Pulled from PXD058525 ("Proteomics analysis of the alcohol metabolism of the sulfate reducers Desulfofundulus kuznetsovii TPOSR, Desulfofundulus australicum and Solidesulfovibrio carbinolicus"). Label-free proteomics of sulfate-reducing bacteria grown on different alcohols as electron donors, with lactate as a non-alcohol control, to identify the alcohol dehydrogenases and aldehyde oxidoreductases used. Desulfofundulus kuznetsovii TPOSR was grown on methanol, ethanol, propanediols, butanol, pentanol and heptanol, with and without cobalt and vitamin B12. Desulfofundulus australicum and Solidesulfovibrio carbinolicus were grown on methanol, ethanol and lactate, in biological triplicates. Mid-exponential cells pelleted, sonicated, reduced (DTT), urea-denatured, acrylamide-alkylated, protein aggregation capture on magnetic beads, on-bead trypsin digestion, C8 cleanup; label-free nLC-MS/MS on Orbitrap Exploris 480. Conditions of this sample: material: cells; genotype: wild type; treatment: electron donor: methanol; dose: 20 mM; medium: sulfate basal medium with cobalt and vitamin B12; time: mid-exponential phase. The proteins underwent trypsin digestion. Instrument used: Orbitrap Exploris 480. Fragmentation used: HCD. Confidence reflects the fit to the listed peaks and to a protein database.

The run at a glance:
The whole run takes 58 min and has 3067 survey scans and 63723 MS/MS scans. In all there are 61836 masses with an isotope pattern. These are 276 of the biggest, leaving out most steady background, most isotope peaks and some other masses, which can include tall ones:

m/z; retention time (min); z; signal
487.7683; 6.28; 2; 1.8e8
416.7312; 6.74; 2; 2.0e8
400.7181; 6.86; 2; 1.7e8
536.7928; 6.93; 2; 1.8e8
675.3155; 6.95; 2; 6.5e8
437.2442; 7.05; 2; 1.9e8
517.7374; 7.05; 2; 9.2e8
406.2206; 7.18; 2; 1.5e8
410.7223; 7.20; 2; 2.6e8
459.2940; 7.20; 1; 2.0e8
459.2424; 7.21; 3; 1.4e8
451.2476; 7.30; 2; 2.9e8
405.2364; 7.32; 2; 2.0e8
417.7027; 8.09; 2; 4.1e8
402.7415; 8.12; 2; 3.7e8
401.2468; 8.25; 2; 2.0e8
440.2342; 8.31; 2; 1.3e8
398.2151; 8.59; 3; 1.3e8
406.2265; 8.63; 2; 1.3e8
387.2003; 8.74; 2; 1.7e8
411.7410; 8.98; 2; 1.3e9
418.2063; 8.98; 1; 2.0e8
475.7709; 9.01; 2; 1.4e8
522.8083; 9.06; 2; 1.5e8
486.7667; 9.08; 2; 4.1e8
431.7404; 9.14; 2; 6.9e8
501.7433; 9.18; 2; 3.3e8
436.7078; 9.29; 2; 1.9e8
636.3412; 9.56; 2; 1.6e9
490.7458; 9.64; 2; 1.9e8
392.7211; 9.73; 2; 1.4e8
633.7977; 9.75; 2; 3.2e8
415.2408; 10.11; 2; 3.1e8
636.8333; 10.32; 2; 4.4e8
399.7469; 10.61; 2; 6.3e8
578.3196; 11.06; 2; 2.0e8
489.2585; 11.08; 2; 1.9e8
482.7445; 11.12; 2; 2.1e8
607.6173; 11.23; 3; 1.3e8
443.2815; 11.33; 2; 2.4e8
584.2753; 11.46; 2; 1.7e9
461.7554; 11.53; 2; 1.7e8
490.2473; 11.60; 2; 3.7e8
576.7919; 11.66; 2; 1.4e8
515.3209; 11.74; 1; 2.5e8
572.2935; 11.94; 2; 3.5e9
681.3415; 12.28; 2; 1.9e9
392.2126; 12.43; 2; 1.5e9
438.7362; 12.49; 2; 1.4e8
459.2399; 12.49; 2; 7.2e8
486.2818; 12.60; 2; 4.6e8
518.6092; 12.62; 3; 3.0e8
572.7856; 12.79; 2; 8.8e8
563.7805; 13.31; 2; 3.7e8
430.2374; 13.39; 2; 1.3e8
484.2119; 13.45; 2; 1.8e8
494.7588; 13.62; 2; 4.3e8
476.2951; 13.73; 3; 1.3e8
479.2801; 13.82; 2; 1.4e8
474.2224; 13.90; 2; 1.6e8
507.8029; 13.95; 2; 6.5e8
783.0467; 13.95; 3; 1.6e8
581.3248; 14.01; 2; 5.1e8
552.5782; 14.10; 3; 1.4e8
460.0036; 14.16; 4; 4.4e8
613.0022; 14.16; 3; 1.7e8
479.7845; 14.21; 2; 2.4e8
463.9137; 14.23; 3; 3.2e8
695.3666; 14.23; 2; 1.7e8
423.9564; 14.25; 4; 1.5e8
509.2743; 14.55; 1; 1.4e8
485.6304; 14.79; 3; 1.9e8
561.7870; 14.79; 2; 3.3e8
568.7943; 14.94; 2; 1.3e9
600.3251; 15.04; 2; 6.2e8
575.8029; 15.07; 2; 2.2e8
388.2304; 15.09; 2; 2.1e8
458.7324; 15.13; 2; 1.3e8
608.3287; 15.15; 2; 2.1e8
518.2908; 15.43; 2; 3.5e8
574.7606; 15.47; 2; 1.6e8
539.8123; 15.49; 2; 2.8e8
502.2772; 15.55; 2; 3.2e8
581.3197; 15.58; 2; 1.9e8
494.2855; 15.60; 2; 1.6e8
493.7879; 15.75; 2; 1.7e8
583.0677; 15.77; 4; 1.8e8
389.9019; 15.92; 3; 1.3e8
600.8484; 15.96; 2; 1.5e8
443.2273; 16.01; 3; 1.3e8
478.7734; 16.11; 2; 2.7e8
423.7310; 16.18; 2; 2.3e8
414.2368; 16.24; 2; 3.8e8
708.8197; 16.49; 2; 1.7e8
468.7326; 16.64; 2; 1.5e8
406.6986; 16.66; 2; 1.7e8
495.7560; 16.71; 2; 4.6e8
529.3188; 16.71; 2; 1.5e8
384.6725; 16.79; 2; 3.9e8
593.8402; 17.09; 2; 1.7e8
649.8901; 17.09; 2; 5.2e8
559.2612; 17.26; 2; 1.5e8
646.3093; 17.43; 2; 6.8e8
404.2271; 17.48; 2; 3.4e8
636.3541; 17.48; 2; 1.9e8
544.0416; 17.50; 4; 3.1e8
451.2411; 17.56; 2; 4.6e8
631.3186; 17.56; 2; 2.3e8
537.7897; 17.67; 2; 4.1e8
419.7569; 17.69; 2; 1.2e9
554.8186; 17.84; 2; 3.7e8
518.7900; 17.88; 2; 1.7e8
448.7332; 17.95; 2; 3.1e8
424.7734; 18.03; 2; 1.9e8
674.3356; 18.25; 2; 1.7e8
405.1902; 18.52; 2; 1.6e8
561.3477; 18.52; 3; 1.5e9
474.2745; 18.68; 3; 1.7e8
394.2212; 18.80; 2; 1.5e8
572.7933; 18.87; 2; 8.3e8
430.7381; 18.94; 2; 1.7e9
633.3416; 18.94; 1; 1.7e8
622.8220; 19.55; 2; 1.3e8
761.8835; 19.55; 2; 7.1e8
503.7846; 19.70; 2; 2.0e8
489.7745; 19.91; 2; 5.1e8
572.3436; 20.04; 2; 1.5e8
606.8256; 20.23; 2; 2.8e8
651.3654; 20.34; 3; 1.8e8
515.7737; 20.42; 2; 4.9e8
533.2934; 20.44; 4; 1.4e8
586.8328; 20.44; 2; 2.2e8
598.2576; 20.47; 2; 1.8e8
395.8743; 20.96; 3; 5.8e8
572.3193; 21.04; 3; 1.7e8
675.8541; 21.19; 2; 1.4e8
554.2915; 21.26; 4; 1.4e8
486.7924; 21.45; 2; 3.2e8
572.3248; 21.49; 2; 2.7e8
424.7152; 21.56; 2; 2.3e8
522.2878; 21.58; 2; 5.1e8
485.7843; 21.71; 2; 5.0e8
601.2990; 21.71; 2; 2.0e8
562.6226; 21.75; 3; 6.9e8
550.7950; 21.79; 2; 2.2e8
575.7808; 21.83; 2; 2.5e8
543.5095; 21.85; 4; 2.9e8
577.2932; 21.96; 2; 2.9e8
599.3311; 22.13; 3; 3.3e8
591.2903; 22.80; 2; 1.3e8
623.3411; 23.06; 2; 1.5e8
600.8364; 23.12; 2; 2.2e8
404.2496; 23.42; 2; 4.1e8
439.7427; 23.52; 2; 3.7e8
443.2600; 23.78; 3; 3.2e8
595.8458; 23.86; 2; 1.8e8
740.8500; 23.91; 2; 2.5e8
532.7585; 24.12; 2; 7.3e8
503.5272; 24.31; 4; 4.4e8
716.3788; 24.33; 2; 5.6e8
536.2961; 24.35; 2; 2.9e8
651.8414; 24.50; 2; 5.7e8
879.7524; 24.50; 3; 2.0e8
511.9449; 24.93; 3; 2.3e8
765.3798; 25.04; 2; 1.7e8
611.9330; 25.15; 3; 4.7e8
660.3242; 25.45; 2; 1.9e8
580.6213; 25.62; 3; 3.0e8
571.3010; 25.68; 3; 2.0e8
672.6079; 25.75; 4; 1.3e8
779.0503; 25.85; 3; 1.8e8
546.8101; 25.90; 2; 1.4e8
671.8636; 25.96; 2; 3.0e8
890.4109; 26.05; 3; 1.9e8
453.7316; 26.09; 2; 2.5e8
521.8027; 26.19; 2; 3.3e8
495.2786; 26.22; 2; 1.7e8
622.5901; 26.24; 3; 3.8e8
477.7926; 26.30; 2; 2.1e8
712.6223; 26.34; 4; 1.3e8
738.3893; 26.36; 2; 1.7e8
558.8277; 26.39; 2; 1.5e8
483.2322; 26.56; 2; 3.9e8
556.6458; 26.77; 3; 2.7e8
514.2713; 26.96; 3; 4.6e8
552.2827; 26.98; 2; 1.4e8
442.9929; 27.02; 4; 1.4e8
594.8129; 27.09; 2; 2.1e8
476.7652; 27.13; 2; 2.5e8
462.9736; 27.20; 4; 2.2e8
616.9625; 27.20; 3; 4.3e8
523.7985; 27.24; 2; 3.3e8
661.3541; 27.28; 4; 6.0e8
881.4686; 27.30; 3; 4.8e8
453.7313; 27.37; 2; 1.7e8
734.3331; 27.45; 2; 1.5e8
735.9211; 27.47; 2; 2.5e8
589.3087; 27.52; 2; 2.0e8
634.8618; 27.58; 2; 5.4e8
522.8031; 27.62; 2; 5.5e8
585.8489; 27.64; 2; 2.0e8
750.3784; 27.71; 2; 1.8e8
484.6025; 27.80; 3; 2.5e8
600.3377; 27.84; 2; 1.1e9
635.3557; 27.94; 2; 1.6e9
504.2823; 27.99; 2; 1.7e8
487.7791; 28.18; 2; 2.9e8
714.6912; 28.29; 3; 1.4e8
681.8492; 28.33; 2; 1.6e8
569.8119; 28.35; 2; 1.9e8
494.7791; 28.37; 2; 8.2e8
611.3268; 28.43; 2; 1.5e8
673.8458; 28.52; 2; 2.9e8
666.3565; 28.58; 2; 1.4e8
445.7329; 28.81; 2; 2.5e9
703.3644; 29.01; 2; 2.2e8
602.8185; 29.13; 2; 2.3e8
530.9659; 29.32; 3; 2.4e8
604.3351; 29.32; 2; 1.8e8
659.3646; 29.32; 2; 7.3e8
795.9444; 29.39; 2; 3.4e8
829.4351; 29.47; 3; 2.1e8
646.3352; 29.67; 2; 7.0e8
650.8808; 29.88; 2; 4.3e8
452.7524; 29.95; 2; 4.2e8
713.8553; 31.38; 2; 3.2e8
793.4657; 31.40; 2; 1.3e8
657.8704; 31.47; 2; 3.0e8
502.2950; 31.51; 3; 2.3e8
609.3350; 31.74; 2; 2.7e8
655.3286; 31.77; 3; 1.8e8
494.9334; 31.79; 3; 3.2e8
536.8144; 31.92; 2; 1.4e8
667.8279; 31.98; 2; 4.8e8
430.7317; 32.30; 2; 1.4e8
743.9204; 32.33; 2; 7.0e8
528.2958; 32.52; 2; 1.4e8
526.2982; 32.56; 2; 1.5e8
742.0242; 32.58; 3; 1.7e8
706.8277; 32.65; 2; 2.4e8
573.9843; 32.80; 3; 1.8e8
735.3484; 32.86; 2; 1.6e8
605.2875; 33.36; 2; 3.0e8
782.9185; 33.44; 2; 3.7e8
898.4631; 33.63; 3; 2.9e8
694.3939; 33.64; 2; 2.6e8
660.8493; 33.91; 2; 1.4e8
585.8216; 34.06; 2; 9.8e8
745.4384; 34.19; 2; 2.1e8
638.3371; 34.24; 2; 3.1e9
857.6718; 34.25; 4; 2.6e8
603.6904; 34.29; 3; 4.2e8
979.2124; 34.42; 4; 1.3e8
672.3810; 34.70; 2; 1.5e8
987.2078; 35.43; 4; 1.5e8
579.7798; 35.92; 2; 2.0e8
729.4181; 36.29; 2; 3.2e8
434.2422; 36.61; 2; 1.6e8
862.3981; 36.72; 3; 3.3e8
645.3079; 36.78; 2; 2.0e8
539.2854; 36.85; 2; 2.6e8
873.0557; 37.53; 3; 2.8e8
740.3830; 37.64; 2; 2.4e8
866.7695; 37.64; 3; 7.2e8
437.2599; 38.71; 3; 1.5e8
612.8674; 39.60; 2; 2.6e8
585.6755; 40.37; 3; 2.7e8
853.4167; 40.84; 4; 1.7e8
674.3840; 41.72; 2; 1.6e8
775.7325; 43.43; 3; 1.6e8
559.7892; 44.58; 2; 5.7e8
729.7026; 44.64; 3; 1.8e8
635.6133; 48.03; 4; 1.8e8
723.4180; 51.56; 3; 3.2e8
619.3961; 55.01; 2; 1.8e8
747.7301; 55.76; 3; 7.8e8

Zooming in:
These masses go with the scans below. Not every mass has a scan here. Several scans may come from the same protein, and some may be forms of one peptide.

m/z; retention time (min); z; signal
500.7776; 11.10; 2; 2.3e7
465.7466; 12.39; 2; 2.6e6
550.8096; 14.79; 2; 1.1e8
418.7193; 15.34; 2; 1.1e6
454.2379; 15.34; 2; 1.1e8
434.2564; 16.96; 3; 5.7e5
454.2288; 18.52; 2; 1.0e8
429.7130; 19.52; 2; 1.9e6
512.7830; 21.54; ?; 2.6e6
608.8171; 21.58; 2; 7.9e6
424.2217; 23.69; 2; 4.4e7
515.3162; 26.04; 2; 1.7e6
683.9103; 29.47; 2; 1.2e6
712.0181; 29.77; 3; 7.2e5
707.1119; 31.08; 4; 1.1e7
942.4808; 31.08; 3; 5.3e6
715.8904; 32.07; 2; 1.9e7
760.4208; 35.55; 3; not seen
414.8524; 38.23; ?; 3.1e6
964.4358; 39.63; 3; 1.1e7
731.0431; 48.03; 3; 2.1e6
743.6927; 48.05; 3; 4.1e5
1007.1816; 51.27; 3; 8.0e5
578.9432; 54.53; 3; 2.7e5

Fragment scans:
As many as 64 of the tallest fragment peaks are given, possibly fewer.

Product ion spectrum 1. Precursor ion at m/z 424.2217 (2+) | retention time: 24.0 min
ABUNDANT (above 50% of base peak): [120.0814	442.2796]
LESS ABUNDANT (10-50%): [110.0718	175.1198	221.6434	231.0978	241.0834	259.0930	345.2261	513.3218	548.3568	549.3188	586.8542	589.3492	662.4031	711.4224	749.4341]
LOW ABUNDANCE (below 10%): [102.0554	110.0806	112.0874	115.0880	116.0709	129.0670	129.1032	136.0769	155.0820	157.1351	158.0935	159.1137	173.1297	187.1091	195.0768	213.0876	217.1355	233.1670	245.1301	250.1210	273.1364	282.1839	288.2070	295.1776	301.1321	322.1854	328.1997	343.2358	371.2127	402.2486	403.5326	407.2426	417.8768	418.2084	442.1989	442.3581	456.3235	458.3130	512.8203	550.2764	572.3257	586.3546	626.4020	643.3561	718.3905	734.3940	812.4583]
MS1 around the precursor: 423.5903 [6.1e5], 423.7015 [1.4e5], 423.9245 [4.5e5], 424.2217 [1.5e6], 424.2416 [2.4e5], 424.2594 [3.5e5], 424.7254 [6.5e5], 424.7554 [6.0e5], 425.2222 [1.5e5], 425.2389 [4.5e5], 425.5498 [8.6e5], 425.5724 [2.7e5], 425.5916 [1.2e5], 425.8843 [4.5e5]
Candidates:
- EEFPGLR | 99%
Peak labels: y1 at 175.12; y2 at 288.21; y3 at 345.23; y4 at 442.28; y4^2 at 221.64; y5 at 589.35; y5^2 at 295.18; y6 at 718.39; b2 at 259.09; y1-17 at 158.09; y3-17 at 328.20; y5-17 at 572.33; b2-18 at 241.08; a1 at 102.06; a2 at 231.10; int PG at 155.08; int FP-28 at 217.14; int FP at 245.13; Imm-R-17 at 112.09; Imm-F at 120.08

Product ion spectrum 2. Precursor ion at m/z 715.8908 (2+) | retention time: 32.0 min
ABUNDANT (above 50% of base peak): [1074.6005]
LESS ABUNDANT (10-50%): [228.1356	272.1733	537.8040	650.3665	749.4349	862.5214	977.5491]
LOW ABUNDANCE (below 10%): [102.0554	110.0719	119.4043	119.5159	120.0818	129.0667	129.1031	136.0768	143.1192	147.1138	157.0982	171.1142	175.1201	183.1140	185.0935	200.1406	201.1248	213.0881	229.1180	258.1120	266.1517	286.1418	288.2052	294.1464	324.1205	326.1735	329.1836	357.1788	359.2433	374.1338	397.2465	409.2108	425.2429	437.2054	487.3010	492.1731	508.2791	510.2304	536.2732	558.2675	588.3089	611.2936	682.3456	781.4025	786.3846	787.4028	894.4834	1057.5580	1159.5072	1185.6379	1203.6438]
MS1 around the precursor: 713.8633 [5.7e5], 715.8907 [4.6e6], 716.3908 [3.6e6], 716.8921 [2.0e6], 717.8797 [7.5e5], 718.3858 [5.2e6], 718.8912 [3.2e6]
Candidates:
- AGVEPDLVYQAIR | 99%
Peak labels: y1 at 175.12; y2 at 288.21; y3 at 359.24; y4 at 487.30; y5 at 650.37; y6 at 749.43; y7 at 862.52; y8 at 977.55; y9 at 1074.60; y9^2 at 537.80; y10 at 1203.64; b2 at 129.07; b3 at 228.14; b4 at 357.18; b7 at 682.35; y10-18 at 1185.64; a3 at 200.14; a4 at 329.18; int GV-28 at 129.10; int GV at 157.10; int PD-28 at 185.09; int VE-28 at 201.12; int PD at 213.09; int VE at 229.12; int GVE at 286.14; int VEP at 326.17; int PDLV at 425.24; int PDLVY at 588.31; Imm-E at 102.06; Imm-Y at 136.08

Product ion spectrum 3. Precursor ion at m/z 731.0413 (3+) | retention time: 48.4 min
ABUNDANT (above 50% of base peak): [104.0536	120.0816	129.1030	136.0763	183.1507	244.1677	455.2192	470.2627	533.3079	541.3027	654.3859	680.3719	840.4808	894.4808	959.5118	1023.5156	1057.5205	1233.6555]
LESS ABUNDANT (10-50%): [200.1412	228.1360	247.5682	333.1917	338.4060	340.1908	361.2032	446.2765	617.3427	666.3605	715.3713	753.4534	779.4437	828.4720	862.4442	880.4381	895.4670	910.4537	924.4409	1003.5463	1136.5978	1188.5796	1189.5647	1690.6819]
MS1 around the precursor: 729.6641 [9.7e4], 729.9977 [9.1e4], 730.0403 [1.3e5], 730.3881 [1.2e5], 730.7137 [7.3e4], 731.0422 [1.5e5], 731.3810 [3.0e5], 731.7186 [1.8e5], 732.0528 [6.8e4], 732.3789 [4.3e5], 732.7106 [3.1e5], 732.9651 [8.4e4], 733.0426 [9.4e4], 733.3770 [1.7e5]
Candidates:
- IPLDVEGADFMYSVIAPEPK | 90%
Peak labels: y2 at 244.17; y4 at 470.26; y5 at 541.30; y6 at 654.39; y7 at 753.45; y8 at 840.48; y9 at 1003.55; b9 at 910.45; b10 at 1057.52; b11 at 1188.58; y1-18 at 129.10; a2 at 183.15; Imm-M at 104.05; Imm-F at 120.08; Imm-Y at 136.08

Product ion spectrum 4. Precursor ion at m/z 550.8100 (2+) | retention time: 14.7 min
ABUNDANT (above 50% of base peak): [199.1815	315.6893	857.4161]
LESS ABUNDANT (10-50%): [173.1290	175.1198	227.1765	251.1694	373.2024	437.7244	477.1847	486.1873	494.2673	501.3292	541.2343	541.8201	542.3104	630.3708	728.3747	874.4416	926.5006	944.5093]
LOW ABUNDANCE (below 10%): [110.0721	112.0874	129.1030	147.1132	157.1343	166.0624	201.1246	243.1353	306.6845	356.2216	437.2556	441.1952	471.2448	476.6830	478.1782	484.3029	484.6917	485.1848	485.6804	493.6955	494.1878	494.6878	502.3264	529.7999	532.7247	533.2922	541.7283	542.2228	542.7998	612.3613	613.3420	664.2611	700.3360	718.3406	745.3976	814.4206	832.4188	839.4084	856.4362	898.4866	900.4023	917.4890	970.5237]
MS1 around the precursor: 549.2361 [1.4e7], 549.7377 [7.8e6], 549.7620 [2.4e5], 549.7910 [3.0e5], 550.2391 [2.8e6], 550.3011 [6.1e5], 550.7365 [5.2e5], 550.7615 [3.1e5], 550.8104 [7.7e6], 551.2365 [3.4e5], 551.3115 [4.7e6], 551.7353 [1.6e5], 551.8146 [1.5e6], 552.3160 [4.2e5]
Candidates:
- LIEDEGLRR | 99%
Peak labels: y1 at 175.12; y4 at 501.33; y4^2 at 251.17; y5 at 630.37; y5^2 at 315.69; y6 at 745.40; y6^2 at 373.20; y7 at 874.44; y7^2 at 437.72; y8^2 at 494.27; b2 at 227.18; b3 at 356.22; b4 at 471.24; b8 at 926.50; y4-17 at 484.30; y5-18 at 612.36; y5-17 at 613.34; y5-18^2 at 306.68; y6-17 at 728.37; y7-18 at 856.44; y7-17 at 857.42; a2 at 199.18; int IE at 243.14; Imm-R-17 at 112.09

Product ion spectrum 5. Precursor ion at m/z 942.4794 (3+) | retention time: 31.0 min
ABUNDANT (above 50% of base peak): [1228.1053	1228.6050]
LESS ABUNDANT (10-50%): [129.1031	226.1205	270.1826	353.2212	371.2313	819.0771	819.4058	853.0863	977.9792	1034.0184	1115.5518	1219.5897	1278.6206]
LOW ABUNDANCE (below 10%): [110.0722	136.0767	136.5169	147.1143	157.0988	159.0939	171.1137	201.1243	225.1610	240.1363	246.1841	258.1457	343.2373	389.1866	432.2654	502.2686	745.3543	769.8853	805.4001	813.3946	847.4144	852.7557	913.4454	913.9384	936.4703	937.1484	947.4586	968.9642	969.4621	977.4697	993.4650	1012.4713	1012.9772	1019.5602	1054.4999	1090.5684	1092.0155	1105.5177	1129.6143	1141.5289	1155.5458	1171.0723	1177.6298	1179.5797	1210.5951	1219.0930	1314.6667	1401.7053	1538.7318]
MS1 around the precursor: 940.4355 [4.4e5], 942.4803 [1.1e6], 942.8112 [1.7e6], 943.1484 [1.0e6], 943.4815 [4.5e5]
Candidates:
- LGVTPQYIQDTAHSHSATLNQMWVK | 99%
Peak labels: y1 at 147.11; y2 at 246.18; y3 at 432.27; y6 at 805.40; y8 at 1019.56; y9 at 1090.57; y10 at 1177.63; y11 at 1314.67; y12 at 1401.71; y13 at 1538.73; y13^2 at 769.89; y16^2 at 913.45; y17^2 at 977.47; y18^2 at 1034.02; y19^2 at 1115.55; y20^2 at 1179.58; y21^2 at 1228.11; y22^2 at 1278.62; y22^3 at 852.76; b2 at 171.11; b3 at 270.18; b4 at 371.23; y1-18 at 129.10; y15-17^2 at 847.41; y17-17^2 at 968.96; y20-17^2 at 1171.07; y21-18^2 at 1219.09; y21-17^2 at 1219.59; b4-18 at 353.22; a4 at 343.24; prec-18^3 at 936.47; int GV at 157.10; int VT at 201.12; int PQ at 226.12; int GVT-18 at 240.14; int GVT at 258.15; int PQY at 389.19; int PQYI at 502.27; int PQYIQD at 745.35; Imm-H at 110.07; Imm-Y at 136.08; Imm-W at 159.09; y22^3 iso1 at 853.09; y17-17^2 iso1 at 969.46; y21^2 iso1 at 1228.61

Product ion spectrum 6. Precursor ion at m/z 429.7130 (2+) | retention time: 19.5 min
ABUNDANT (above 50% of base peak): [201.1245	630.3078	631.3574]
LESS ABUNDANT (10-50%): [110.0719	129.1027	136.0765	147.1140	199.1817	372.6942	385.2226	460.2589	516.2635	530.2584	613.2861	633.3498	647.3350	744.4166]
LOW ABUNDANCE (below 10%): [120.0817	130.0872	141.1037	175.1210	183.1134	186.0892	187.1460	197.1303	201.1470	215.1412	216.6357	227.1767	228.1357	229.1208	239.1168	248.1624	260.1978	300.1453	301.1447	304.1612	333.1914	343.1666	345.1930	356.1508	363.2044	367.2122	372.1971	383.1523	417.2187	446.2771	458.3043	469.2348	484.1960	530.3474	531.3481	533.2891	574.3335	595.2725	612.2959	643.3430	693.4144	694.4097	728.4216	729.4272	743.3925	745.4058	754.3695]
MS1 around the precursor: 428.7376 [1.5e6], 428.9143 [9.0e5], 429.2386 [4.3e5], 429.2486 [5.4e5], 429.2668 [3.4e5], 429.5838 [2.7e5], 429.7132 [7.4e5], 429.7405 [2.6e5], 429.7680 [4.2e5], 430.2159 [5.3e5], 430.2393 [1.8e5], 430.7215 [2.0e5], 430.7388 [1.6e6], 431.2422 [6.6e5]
Candidates:
- DLNMHTK | 99%
Peak labels: y1 at 147.11; y2 at 248.16; y3 at 385.22; y4 at 516.26; y5 at 630.31; y6 at 743.39; y6^2 at 372.20; b2 at 229.12; b3 at 343.17; y1-18 at 129.10; y1-17 at 130.09; y3-18 at 367.21; y5-18 at 612.30; y5-17 at 613.29; a2 at 201.12; int NMH at 383.15; Imm-H at 110.07

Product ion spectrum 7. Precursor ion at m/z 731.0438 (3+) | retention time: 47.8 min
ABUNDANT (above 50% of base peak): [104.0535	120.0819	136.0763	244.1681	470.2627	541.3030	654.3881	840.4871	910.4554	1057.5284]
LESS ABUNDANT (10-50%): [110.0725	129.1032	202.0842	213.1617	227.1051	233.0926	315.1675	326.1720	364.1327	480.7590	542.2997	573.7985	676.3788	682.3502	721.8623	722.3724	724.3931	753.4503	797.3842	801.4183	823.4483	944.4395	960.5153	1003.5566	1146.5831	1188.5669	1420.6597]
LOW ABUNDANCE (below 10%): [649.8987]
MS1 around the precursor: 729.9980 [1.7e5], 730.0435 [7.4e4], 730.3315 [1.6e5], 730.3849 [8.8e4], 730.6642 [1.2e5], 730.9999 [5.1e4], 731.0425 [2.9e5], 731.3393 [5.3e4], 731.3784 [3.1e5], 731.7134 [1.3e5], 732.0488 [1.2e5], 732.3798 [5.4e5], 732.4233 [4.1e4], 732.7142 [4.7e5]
The same precursor as scan 3. The peaks in common include that scan's b11, y2, y4, y5, y6, y7, y8 and y9.
Candidates:
- IPLDVEGADFMYSVIAPEPK | 99%
Peak labels: y2 at 244.17; y4 at 470.26; y5 at 541.30; y6 at 654.39; y7 at 753.45; y8 at 840.49; y9 at 1003.56; b7 at 724.39; b9 at 910.46; b10 at 1057.53; b11 at 1188.57; y1-18 at 129.10; b13-18 at 1420.66; int VI at 213.16; int PE at 227.11; int PLD at 326.17; Imm-M at 104.05; Imm-F at 120.08; Imm-Y at 136.08

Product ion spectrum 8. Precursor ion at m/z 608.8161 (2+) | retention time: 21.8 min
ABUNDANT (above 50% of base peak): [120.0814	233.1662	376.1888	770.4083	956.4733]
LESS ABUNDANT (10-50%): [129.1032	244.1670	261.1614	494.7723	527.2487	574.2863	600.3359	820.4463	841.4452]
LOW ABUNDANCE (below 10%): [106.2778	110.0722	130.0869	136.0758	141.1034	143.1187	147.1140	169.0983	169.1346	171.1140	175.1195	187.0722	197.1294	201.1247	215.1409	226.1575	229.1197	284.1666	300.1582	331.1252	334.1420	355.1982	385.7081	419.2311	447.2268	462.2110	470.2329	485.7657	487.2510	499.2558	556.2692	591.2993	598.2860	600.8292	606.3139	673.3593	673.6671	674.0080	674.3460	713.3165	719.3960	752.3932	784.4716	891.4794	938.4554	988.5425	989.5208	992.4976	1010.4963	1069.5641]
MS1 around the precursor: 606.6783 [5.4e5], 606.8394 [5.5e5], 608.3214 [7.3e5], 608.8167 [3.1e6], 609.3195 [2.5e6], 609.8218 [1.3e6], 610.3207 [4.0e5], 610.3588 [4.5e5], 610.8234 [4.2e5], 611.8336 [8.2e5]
Candidates:
- FLDAPVSGGEPK | 99%
Peak labels: y1 at 147.11; y2 at 244.17; y5 at 487.25; y6 at 574.29; y7 at 673.36; y8 at 770.41; y8^2 at 385.71; y9 at 841.45; y10 at 956.47; y11 at 1069.56; b2 at 261.16; b3 at 376.19; b4 at 447.23; y1-18 at 129.10; y1-17 at 130.09; y2-18 at 226.16; y3-18 at 355.20; y8-18 at 752.39; y10-18 at 938.46; a2 at 233.17; a4 at 419.23; int AP-28 at 141.10; int AP at 169.10; int PV-28 at 169.13; int DA at 187.07; int PV at 197.13; int LDA at 300.16; int SGGE at 331.13; int PVSGGE at 527.25; Imm-F at 120.08
Another precursor seems to contribute: IDPATLGVSESK (2+), giving b2 at 229.12; y6 at 606.31; y7 at 719.40; y8 at 820.45; y9 at 891.48; y10 at 988.54

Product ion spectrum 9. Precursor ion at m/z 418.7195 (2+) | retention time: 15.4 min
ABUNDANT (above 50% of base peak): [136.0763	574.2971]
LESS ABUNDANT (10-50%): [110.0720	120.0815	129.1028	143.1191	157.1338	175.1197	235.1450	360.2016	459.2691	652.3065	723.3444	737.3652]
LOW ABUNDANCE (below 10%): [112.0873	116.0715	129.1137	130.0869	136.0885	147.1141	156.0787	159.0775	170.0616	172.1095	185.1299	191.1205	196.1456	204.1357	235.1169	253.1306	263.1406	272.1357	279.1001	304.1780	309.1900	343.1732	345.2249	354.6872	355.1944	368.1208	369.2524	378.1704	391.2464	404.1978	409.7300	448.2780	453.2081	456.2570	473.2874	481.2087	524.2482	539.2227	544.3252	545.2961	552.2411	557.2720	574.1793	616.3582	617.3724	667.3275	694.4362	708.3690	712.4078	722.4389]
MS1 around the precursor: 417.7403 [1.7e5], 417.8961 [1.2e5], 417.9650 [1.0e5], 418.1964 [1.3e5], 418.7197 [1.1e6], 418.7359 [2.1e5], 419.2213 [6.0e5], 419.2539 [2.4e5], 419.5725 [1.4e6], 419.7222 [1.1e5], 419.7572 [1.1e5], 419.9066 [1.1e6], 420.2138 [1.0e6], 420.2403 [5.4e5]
Candidates:
- VYDVANR | 98%
Peak labels: y1 at 175.12; y3 at 360.20; y4 at 459.27; y5 at 574.30; y6 at 737.37; b2 at 263.14; b3 at 378.17; y2-17 at 272.14; y3-17 at 343.17; y5-17 at 557.27; a2 at 235.15; int YD at 279.10; Imm-R-17 at 112.09; Imm-R at 129.11; Imm-Y at 136.08

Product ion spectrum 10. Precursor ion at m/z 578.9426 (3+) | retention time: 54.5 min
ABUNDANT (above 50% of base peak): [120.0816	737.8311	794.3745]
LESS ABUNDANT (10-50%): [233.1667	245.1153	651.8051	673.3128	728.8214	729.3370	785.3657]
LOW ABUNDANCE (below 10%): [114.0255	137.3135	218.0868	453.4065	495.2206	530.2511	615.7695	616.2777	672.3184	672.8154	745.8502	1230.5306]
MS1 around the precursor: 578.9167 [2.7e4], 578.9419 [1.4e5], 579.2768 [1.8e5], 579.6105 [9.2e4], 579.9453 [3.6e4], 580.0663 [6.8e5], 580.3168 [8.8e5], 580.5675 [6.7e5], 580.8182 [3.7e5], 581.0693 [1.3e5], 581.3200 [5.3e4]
Candidates: unidentified

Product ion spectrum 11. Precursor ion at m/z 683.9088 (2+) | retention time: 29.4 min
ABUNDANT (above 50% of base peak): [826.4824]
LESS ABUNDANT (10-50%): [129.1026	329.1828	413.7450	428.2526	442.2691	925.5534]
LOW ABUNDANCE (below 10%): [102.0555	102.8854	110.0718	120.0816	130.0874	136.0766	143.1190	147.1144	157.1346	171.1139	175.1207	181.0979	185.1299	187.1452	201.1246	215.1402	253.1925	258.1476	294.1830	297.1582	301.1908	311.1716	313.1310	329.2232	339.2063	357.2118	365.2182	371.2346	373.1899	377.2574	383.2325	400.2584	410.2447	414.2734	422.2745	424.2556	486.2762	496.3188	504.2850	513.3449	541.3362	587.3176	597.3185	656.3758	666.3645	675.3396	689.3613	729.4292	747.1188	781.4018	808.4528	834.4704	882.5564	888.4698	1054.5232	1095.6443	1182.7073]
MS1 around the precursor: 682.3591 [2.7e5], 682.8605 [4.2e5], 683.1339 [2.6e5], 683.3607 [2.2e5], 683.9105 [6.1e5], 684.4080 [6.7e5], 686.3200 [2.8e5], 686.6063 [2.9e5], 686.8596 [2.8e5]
Candidates:
- AISGLVPPSSGIIR | 99%
Peak labels: y1 at 175.12; y7 at 729.43; y7^2 at 365.22; y8 at 826.48; y8^2 at 413.75; y9 at 925.55; y11 at 1095.64; b2 at 185.13; b4 at 329.18; b5 at 442.27; b6 at 541.34; b4-18 at 311.17; b5-18 at 424.26; a2 at 157.13; a4 at 301.19; a5 at 414.27; a6 at 513.34; int GL-28 at 143.12; int GL at 171.11; int IS at 201.12; int ISG at 258.15; int VPP at 294.18

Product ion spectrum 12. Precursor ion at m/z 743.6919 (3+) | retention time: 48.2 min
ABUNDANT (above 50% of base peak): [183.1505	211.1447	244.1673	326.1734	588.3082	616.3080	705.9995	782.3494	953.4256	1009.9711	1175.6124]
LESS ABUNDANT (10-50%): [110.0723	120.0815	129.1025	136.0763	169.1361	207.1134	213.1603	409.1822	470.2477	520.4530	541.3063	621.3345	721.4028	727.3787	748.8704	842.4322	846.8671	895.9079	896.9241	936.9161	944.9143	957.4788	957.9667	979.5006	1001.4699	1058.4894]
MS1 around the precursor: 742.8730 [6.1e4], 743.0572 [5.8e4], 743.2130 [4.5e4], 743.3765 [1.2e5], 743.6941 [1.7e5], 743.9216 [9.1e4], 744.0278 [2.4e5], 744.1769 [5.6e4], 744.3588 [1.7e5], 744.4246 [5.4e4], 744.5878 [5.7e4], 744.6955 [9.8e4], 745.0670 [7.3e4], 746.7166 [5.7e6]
Candidates:
- IPLDVEGADFMYSVIAPEPK and a calcium ion in place of two protons (+37.947 Da), position not fixed by the fragments | 40%
Peak labels: y2 at 244.17; y5 at 541.31; y16^2 at 895.91; y17^2 at 953.43; y18^2 at 1009.97; y19^2 at 1058.49; y19^3 at 706.00; b2 at 211.14; y1-18 at 129.10; y17-17^2 at 944.91; y18-17^2 at 1001.47; a2 at 183.15; int PLD at 326.17; Imm-F at 120.08; Imm-Y at 136.08

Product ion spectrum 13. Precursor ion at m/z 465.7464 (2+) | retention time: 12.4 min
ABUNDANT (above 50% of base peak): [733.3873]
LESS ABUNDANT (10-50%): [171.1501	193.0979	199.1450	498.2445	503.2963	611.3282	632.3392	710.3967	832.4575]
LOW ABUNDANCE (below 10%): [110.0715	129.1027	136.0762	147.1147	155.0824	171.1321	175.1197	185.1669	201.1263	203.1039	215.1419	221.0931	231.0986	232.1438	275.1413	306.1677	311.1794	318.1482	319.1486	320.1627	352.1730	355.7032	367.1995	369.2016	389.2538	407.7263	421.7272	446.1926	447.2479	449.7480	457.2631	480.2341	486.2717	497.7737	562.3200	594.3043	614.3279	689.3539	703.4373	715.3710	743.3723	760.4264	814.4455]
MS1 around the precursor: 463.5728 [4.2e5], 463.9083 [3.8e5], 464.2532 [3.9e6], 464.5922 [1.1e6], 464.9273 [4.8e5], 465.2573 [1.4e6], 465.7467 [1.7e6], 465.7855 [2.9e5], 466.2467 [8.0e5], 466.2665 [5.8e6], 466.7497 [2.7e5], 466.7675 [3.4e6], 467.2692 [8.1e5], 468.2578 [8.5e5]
Candidates:
- GYVLEHGR | 99%
Peak labels: y1 at 175.12; y2 at 232.14; y3 at 369.20; y4 at 498.24; y5 at 611.33; y5^2 at 306.17; y6 at 710.40; y6^2 at 355.70; b2 at 221.09; b3 at 320.16; y3-17 at 352.17; y4-18 at 480.23; y5-17 at 594.30; a2 at 193.10; Imm-H at 110.07; Imm-Y at 136.08

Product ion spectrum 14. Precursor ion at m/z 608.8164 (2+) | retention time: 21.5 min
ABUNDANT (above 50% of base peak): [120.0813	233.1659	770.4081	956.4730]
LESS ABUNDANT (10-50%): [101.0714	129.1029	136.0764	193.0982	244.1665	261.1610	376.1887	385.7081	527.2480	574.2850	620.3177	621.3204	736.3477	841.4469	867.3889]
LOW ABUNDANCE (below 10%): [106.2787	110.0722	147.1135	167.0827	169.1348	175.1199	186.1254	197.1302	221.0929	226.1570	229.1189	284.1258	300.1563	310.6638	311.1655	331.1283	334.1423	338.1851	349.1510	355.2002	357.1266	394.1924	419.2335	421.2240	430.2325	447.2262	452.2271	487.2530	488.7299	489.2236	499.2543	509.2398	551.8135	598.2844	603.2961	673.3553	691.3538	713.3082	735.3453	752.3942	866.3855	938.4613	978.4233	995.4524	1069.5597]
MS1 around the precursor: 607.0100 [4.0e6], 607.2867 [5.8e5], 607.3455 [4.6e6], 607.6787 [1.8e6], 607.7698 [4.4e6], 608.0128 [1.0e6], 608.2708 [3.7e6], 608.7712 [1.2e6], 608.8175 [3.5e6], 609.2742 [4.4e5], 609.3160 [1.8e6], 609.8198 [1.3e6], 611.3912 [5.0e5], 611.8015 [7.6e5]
Same precursor as scan 8 and at about the same time. Recurring here: that scan's y5, y6, y7, y8, y8^2, y9, y10 and y11.
Candidates:
- FLDAPVSGGEPK | 99%
Peak labels: y1 at 147.11; y2 at 244.17; y4 at 430.23; y5 at 487.25; y6 at 574.29; y7 at 673.36; y8 at 770.41; y8^2 at 385.71; y9 at 841.45; y9^2 at 421.22; y10 at 956.47; y11 at 1069.56; b2 at 261.16; b3 at 376.19; b4 at 447.23; y1-18 at 129.10; y2-18 at 226.16; y3-18 at 355.20; y8-18 at 752.39; y10-18 at 938.46; a2 at 233.17; a4 at 419.23; int PV-28 at 169.13; int PV at 197.13; int LD at 229.12; int DAP at 284.13; int LDA at 300.16; int SGGE at 331.13; int PVSGGE at 527.25; Imm-F at 120.08
Another precursor seems to contribute: GYQMDPANYR (2+), giving y1 at 175.12; b2 at 221.09; y2 at 338.19; b3 at 349.15; y3 at 452.23; y5 at 620.32; y6 at 735.35; y7 at 866.39

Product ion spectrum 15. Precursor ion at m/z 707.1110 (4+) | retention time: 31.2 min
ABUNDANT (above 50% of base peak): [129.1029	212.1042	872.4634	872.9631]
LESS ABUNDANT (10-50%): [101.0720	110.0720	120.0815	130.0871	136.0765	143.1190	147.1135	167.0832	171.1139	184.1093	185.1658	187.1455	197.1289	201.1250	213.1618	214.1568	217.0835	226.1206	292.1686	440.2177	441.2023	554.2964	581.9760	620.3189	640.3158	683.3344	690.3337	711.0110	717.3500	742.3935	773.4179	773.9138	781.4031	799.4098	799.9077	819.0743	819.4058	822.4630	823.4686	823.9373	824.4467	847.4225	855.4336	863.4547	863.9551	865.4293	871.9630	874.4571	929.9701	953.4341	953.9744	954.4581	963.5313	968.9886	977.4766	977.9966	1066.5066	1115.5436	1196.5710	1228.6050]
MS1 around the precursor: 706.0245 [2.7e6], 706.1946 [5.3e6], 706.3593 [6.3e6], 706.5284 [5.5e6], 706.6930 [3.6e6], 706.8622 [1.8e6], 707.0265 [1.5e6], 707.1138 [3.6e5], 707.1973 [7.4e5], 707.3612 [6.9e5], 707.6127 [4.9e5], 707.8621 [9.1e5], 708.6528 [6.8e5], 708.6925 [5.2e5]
Same neutral mass as scan 5, in a different charge state and at about the same time. The peaks in common include that scan's b2, y1, y17^2 and y19^2.
Candidates:
- LGVTPQYIQDTAHSHSATLNQMWVK | 90%
Peak labels: y1 at 147.11; y17^2 at 977.48; y19^2 at 1115.54; y21^3 at 819.07; b2 at 171.11; b18^2 at 954.46; y1-18 at 129.10; y1-17 at 130.09; y15-17^2 at 847.42; b7-17 at 742.39; a2 at 143.12; Imm-Q at 101.07; Imm-H at 110.07; Imm-Y at 136.08; y21^3 iso1 at 819.41

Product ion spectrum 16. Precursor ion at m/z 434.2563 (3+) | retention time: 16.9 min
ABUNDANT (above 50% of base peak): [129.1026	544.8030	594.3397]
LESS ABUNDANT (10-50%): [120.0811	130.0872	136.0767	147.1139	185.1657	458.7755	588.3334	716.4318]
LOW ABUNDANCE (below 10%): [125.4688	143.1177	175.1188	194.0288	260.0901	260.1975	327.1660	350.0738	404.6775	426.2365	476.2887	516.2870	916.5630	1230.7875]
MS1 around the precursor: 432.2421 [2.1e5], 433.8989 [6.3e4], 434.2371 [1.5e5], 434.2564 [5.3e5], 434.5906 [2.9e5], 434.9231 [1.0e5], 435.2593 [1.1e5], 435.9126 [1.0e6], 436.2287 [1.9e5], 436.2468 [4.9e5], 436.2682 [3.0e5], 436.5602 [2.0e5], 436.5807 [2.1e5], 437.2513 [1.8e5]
Candidates:
- IVGN[+0.9840]SIKAEQLK | 98%
Peak labels: y1 at 147.11; y2 at 260.20; y5 at 588.33; y6 at 716.43; y8 at 916.56; y8^2 at 458.78; y9^2 at 516.29; y10^2 at 544.80; y11^2 at 594.34; y1-18 at 129.10; y1-17 at 130.09; a2 at 185.17; int GN[+0.9840]S at 260.09

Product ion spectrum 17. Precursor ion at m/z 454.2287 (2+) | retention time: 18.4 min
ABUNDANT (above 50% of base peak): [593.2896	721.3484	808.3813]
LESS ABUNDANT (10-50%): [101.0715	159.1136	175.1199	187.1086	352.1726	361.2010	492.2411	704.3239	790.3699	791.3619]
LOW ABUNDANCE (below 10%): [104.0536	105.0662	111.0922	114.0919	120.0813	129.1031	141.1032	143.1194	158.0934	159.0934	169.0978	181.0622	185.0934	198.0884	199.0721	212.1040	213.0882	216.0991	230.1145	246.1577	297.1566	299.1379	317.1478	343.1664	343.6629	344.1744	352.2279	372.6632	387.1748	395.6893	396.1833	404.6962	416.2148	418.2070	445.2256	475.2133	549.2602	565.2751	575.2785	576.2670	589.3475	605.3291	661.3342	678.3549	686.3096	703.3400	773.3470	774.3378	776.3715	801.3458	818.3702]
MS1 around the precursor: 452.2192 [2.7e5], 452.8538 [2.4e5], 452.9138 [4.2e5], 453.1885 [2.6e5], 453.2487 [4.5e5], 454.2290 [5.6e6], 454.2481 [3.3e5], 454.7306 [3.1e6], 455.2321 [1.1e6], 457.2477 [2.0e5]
Candidates:
- VSQTMWR | 99%
Peak labels: y1 at 175.12; y2 at 361.20; y3 at 492.24; y4 at 593.29; y5 at 721.35; y6 at 808.38; y6^2 at 404.70; b2 at 187.11; b4 at 416.21; y1-17 at 158.09; y2-17 at 344.17; y3-17 at 475.21; y4-18 at 575.28; y4-17 at 576.27; y5-18 at 703.34; y5-17 at 704.32; y5-18^2 at 352.17; y6-18 at 790.37; y6-17 at 791.36; y6-18^2 at 395.69; y6-17^2 at 396.18; b2-18 at 169.10; b3-18 at 297.16; a2 at 159.11; prec-18^2 at 445.23; int SQ-18 at 198.09; int QT-18 at 212.10; int SQ at 216.10; int QT at 230.11; int SQT-18 at 299.14; int SQT at 317.15; Imm-Q at 101.07; Imm-M at 104.05; Imm-W at 159.09

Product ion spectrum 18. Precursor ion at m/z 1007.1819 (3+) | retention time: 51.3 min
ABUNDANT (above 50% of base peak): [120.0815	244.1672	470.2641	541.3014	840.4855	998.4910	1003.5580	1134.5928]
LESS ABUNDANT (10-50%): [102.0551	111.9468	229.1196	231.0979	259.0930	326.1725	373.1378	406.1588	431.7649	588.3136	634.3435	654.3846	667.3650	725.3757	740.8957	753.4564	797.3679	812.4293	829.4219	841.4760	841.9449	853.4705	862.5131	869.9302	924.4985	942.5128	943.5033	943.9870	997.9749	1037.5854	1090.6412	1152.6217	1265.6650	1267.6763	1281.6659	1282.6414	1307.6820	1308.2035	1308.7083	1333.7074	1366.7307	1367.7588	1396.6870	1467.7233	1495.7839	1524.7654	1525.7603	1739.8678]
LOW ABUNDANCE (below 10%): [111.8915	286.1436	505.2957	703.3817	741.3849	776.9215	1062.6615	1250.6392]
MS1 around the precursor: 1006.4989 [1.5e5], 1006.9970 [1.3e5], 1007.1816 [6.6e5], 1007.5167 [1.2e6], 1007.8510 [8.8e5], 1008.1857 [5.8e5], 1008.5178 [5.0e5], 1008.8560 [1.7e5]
Relative to scan 7, the neutral mass is about 828.41 Da heavier. The peaks in common include scan 7's y2, y4, y5, y6, y7, y8 and y9.
Candidates:
- EEFPGLRIPLDVEGADFMYSVIAPEPK | 99%
Peak labels: y2 at 244.17; y4 at 470.26; y5 at 541.30; y6 at 654.38; y7 at 753.46; y8 at 840.49; y9 at 1003.56; y10 at 1134.59; y11 at 1281.67; y12 at 1396.69; y13 at 1467.72; y14 at 1524.77; y24^2 at 1307.68; b2 at 259.09; b3 at 406.16; b7 at 829.42; b8 at 942.51; b11 at 1267.68; b11^2 at 634.34; b12 at 1366.73; b13 at 1495.78; b15^2 at 812.43; b16^2 at 869.93; b8-18 at 924.50; b11-17 at 1250.64; a1 at 102.06; a2 at 231.10; int LD at 229.12; int VEG at 286.14; int PLD at 326.17; int EGAD at 373.14; Imm-F at 120.08; y14 iso1 at 1525.76

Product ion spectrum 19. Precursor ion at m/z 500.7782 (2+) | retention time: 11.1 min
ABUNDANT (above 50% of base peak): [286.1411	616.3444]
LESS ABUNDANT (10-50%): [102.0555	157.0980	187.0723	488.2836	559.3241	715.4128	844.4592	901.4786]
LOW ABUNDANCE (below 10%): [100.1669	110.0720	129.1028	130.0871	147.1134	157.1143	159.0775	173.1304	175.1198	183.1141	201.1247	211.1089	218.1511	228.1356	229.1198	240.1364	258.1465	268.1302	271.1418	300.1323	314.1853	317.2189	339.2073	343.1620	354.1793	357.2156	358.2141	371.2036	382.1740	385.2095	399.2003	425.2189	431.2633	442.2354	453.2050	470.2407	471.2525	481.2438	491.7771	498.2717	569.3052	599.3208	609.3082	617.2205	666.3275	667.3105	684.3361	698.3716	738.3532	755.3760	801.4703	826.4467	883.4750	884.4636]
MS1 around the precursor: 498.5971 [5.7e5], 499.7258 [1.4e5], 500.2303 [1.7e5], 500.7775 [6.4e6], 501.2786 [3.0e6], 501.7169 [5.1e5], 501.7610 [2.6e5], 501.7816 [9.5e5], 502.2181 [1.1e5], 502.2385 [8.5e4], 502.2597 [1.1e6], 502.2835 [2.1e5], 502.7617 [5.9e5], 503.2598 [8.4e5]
Candidates:
- VGEVGAGNVAK | 99%
Peak labels: y1 at 147.11; y2 at 218.15; y3 at 317.22; y4 at 431.26; y5 at 488.28; y6 at 559.32; y7 at 616.34; y8 at 715.41; y8^2 at 358.21; y9 at 844.46; y10 at 901.48; b2 at 157.10; b3 at 286.14; b4 at 385.21; b5 at 442.24; b8 at 684.34; y1-17 at 130.09; y2-17 at 201.12; y7-17 at 599.32; y9-18 at 826.45; y10-18 at 883.48; b3-18 at 268.13; b8-18 at 666.33; b8-17 at 667.31; a2 at 129.10; a3 at 258.15; a4 at 357.22; prec-18^2 at 491.78; int GE-28 at 159.08; int GE at 187.07; int EV-18 at 211.11; int VGA at 228.14; int EV at 229.12; int GNV at 271.14; int GAGN at 300.13; int GEVG at 343.16; Imm-E at 102.06

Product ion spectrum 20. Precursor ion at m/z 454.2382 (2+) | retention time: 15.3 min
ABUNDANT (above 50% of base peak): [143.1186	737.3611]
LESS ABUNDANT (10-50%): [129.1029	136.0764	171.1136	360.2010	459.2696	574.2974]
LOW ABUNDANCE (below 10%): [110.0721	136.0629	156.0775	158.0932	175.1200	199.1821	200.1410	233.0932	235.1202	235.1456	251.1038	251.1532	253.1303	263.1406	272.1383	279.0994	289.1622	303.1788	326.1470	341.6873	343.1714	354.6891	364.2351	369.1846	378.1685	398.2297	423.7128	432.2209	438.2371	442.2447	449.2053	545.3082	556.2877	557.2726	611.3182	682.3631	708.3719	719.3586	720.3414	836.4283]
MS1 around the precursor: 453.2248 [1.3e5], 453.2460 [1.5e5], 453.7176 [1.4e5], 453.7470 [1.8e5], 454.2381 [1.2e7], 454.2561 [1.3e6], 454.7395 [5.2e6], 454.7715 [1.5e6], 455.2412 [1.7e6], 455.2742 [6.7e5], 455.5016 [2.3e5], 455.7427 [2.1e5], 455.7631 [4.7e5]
Relative to scan 9, the neutral mass is about 71.04 Da heavier. The two peak together, so the shorter may have broken off the longer in the ion source. Recurring here: that scan's y1, y3, y4, y5 and y6. Moved by the same mass: scan 9's b3 to 449.21 (b4 here).
Candidates:
- AVYDVANR | 99%
Peak labels: y1 at 175.12; y2 at 289.16; y3 at 360.20; y4 at 459.27; y5 at 574.30; y6 at 737.36; y6^2 at 369.18; y7 at 836.43; b2 at 171.11; b4 at 449.21; y1-17 at 158.09; y2-17 at 272.14; y3-17 at 343.17; y4-17 at 442.24; y5-18 at 556.29; y5-17 at 557.27; y6-17 at 720.34; a2 at 143.12; int VY-28 at 235.15; int YD-28 at 251.10; int VY at 263.14; int YD at 279.10; int VYD at 378.17; Imm-Y at 136.08
Another precursor seems to contribute: LLHLEQR (2+), giving y2 at 303.18; b3 at 364.24; y3 at 432.22; y4 at 545.31; y5 at 682.36

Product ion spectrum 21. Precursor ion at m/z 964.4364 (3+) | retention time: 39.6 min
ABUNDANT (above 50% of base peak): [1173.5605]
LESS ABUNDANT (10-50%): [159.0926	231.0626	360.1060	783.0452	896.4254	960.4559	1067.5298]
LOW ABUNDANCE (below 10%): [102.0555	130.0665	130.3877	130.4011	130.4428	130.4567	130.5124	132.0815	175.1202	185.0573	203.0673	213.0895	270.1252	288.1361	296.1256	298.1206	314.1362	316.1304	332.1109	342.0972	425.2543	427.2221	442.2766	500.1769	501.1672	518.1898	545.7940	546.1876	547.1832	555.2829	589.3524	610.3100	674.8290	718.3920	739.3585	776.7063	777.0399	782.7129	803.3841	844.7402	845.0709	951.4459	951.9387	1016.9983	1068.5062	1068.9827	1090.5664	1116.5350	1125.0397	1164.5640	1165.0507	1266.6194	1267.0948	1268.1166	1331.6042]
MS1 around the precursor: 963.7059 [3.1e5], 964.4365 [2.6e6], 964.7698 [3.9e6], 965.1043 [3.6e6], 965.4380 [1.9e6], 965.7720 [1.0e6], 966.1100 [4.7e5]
Relative to scan 1, this peptide measures about 2043.86 Da heavier. Recurring here: that scan's y1, y4, y5 and y6.
Candidates:
- DDEWPDTLQWQEEESREEFPGLR | 99%
Peak labels: y1 at 175.12; y4 at 442.28; y5 at 589.35; y6 at 718.39; y9 at 1090.57; y9^2 at 545.79; y10^2 at 610.31; y11^2 at 674.83; y12^2 at 739.36; y13^2 at 803.38; y14^2 at 896.43; y15^2 at 960.46; y16^2 at 1017.00; y17^2 at 1067.53; y18^2 at 1125.04; y19^2 at 1173.56; y20^2 at 1266.62; y20^3 at 844.74; b2 at 231.06; b3 at 360.11; b4 at 546.19; y4-17 at 425.25; y15-18^2 at 951.45; y15-17^2 at 951.94; y18-17^2 at 1116.54; y19-18^2 at 1164.56; y19-17^2 at 1165.05; b3-18 at 342.10; a2 at 203.07; a3 at 332.11; a4 at 518.19; int PD at 213.09; int EW-28 at 288.14; int PDT-18 at 296.13; int EW-18 at 298.12; int PDT at 314.14; int EW at 316.13; int PDTL at 427.22; int PDTLQ at 555.28; Imm-E at 102.06; Imm-W at 159.09; y20^3 iso1 at 845.07

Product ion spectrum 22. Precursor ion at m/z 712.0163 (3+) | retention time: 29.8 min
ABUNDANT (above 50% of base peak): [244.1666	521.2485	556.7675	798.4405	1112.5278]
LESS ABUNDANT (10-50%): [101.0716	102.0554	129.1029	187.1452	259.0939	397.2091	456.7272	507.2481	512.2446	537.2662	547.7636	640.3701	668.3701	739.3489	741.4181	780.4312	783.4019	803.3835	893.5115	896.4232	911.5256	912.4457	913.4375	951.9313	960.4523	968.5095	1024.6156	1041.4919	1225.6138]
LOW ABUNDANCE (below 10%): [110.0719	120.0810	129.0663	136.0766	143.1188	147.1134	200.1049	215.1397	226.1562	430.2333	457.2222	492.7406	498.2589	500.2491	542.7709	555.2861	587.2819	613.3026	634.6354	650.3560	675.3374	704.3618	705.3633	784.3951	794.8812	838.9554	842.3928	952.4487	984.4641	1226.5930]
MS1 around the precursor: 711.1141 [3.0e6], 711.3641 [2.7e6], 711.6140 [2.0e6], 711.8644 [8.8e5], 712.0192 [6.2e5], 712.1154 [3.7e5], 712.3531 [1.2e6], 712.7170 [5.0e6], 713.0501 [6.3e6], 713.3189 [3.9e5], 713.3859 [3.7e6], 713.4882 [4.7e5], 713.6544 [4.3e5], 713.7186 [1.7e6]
Compared with scan 21, this peptide measures about 757.26 Da lighter. Shared peaks include scan 21's y12^2, y13^2, y14^2 and y15^2.
Candidates:
- TLQWQEEESREEFPGLR | 75%
Peak labels: y12^2 at 739.35; y13^2 at 803.38; y14^2 at 896.42; y15^2 at 960.45; b2 at 215.14; y15-17^2 at 951.93; a2 at 187.15; Imm-Q at 101.07; Imm-E at 102.06; Imm-F at 120.08

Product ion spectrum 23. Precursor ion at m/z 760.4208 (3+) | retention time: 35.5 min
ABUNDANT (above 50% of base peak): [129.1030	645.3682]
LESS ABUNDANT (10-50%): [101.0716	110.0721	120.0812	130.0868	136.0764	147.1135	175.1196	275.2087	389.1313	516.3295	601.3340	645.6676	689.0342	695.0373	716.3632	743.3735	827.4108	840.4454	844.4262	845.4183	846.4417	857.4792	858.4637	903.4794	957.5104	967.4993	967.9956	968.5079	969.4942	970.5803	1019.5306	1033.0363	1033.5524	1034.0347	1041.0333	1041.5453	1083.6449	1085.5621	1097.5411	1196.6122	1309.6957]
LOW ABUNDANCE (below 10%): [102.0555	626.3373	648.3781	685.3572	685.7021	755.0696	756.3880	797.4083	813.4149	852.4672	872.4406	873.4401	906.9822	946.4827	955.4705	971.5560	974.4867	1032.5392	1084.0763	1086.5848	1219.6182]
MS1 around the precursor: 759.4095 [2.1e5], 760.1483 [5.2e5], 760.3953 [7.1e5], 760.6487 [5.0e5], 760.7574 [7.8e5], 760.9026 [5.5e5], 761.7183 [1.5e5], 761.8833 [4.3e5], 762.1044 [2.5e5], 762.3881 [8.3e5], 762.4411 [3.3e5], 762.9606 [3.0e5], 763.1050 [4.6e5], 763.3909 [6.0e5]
Candidates:
- KIADAGTTVLLVEQDVNHSLR | 90%
Peak labels: y1 at 175.12; y5 at 626.34; y7 at 840.45; y8 at 968.51; y9 at 1097.54; y10 at 1196.61; y11 at 1309.70; y19^2 at 1019.53; b9 at 857.48; b10 at 970.58; b11 at 1083.64; Imm-Q at 101.07; Imm-E at 102.06; Imm-H at 110.07

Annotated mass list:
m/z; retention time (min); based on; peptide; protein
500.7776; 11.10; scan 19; VGEVGAGNVAK; 2-hydroxy-3-oxopropionate reductase (A0A4P6HKW1)
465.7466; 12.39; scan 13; GYVLEHGR; livF
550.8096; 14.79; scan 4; LIEDEGLRR; (Fe-S)-binding protein (A0A4P6HGJ0)
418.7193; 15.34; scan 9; VYDVANR; (Fe-S)-binding protein (A0A4P6HGJ0)
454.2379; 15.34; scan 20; AVYDVANR; (Fe-S)-binding protein (A0A4P6HGJ0)
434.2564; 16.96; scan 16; IVGN[+0.9840]SIKAEQLK; (Fe-S)-binding protein (A0A4P6HGJ0)
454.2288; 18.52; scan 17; VSQTMWR; (Fe-S)-binding protein (A0A4P6HGJ0)
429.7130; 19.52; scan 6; DLNMHTK; (Fe-S)-binding protein (A0A4P6HGJ0)
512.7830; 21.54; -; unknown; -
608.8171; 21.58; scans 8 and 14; FLDAPVSGGEPK; 2-hydroxy-3-oxopropionate reductase (A0A4P6HKW1)
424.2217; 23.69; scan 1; EEFPGLR; (Fe-S)-binding protein (A0A4P6HGJ0)
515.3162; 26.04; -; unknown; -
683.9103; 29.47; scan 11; AISGLVPPSSGIIR; livF
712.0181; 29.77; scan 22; TLQWQEEESREEFPGLR (uncertain); (Fe-S)-binding protein (A0A4P6HGJ0), if the peptide is right
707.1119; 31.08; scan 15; LGVTPQYIQDTAHSHSATLNQMWVK; (Fe-S)-binding protein (A0A4P6HGJ0)
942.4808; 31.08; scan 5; LGVTPQYIQDTAHSHSATLNQMWVK; (Fe-S)-binding protein (A0A4P6HGJ0)
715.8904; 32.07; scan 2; AGVEPDLVYQAIR; 2-hydroxy-3-oxopropionate reductase (A0A4P6HKW1)
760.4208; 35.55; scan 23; KIADAGTTVLLVEQDVNHSLR; livF
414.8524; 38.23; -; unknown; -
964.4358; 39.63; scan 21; DDEWPDTLQWQEEESREEFPGLR; (Fe-S)-binding protein (A0A4P6HGJ0)
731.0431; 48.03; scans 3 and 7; IPLDVEGADFMYSVIAPEPK; (Fe-S)-binding protein (A0A4P6HGJ0)
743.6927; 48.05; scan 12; IPLDVEGADFMYSVIAPEPK with a calcium ion in place of two protons (+37.947 Da) (unlocalised) (only a guess); (Fe-S)-binding protein (A0A4P6HGJ0), if the peptide is right
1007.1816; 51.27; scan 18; EEFPGLRIPLDVEGADFMYSVIAPEPK; (Fe-S)-binding protein (A0A4P6HGJ0)
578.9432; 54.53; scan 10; unknown; -

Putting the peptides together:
- Scans 1, 3, 4, 5, 6, 7, 9, 15, 16, 17, 18, 20 and 21: 11 peptides of (Fe-S)-binding protein (C3Y92_01880, A0A4P6HGJ0, Solidesulfovibrio carbinolicus). These scans cover residues 8-16, 76-82, 136-203, 276-283, 380-391 and 417-423 of its 437 residues. Scans 12 and 22 may belong here too.
- Scans 2, 8, 14 and 19: 3 peptides of 2-hydroxy-3-oxopropionate reductase (C3Y92_04500, A0A4P6HKW1, Solidesulfovibrio carbinolicus). These scans cover residues 116-127, 161-171 and 195-207 of its 295 residues.
- Scans 11, 13 and 23: 3 peptides of Branched-chain amino acid ABC transporter ATP-binding protein (livF, A0A4P6HKN3, Solidesulfovibrio carbinolicus). These scans cover residues 48-61, 181-201 and 206-213 of its 236 residues.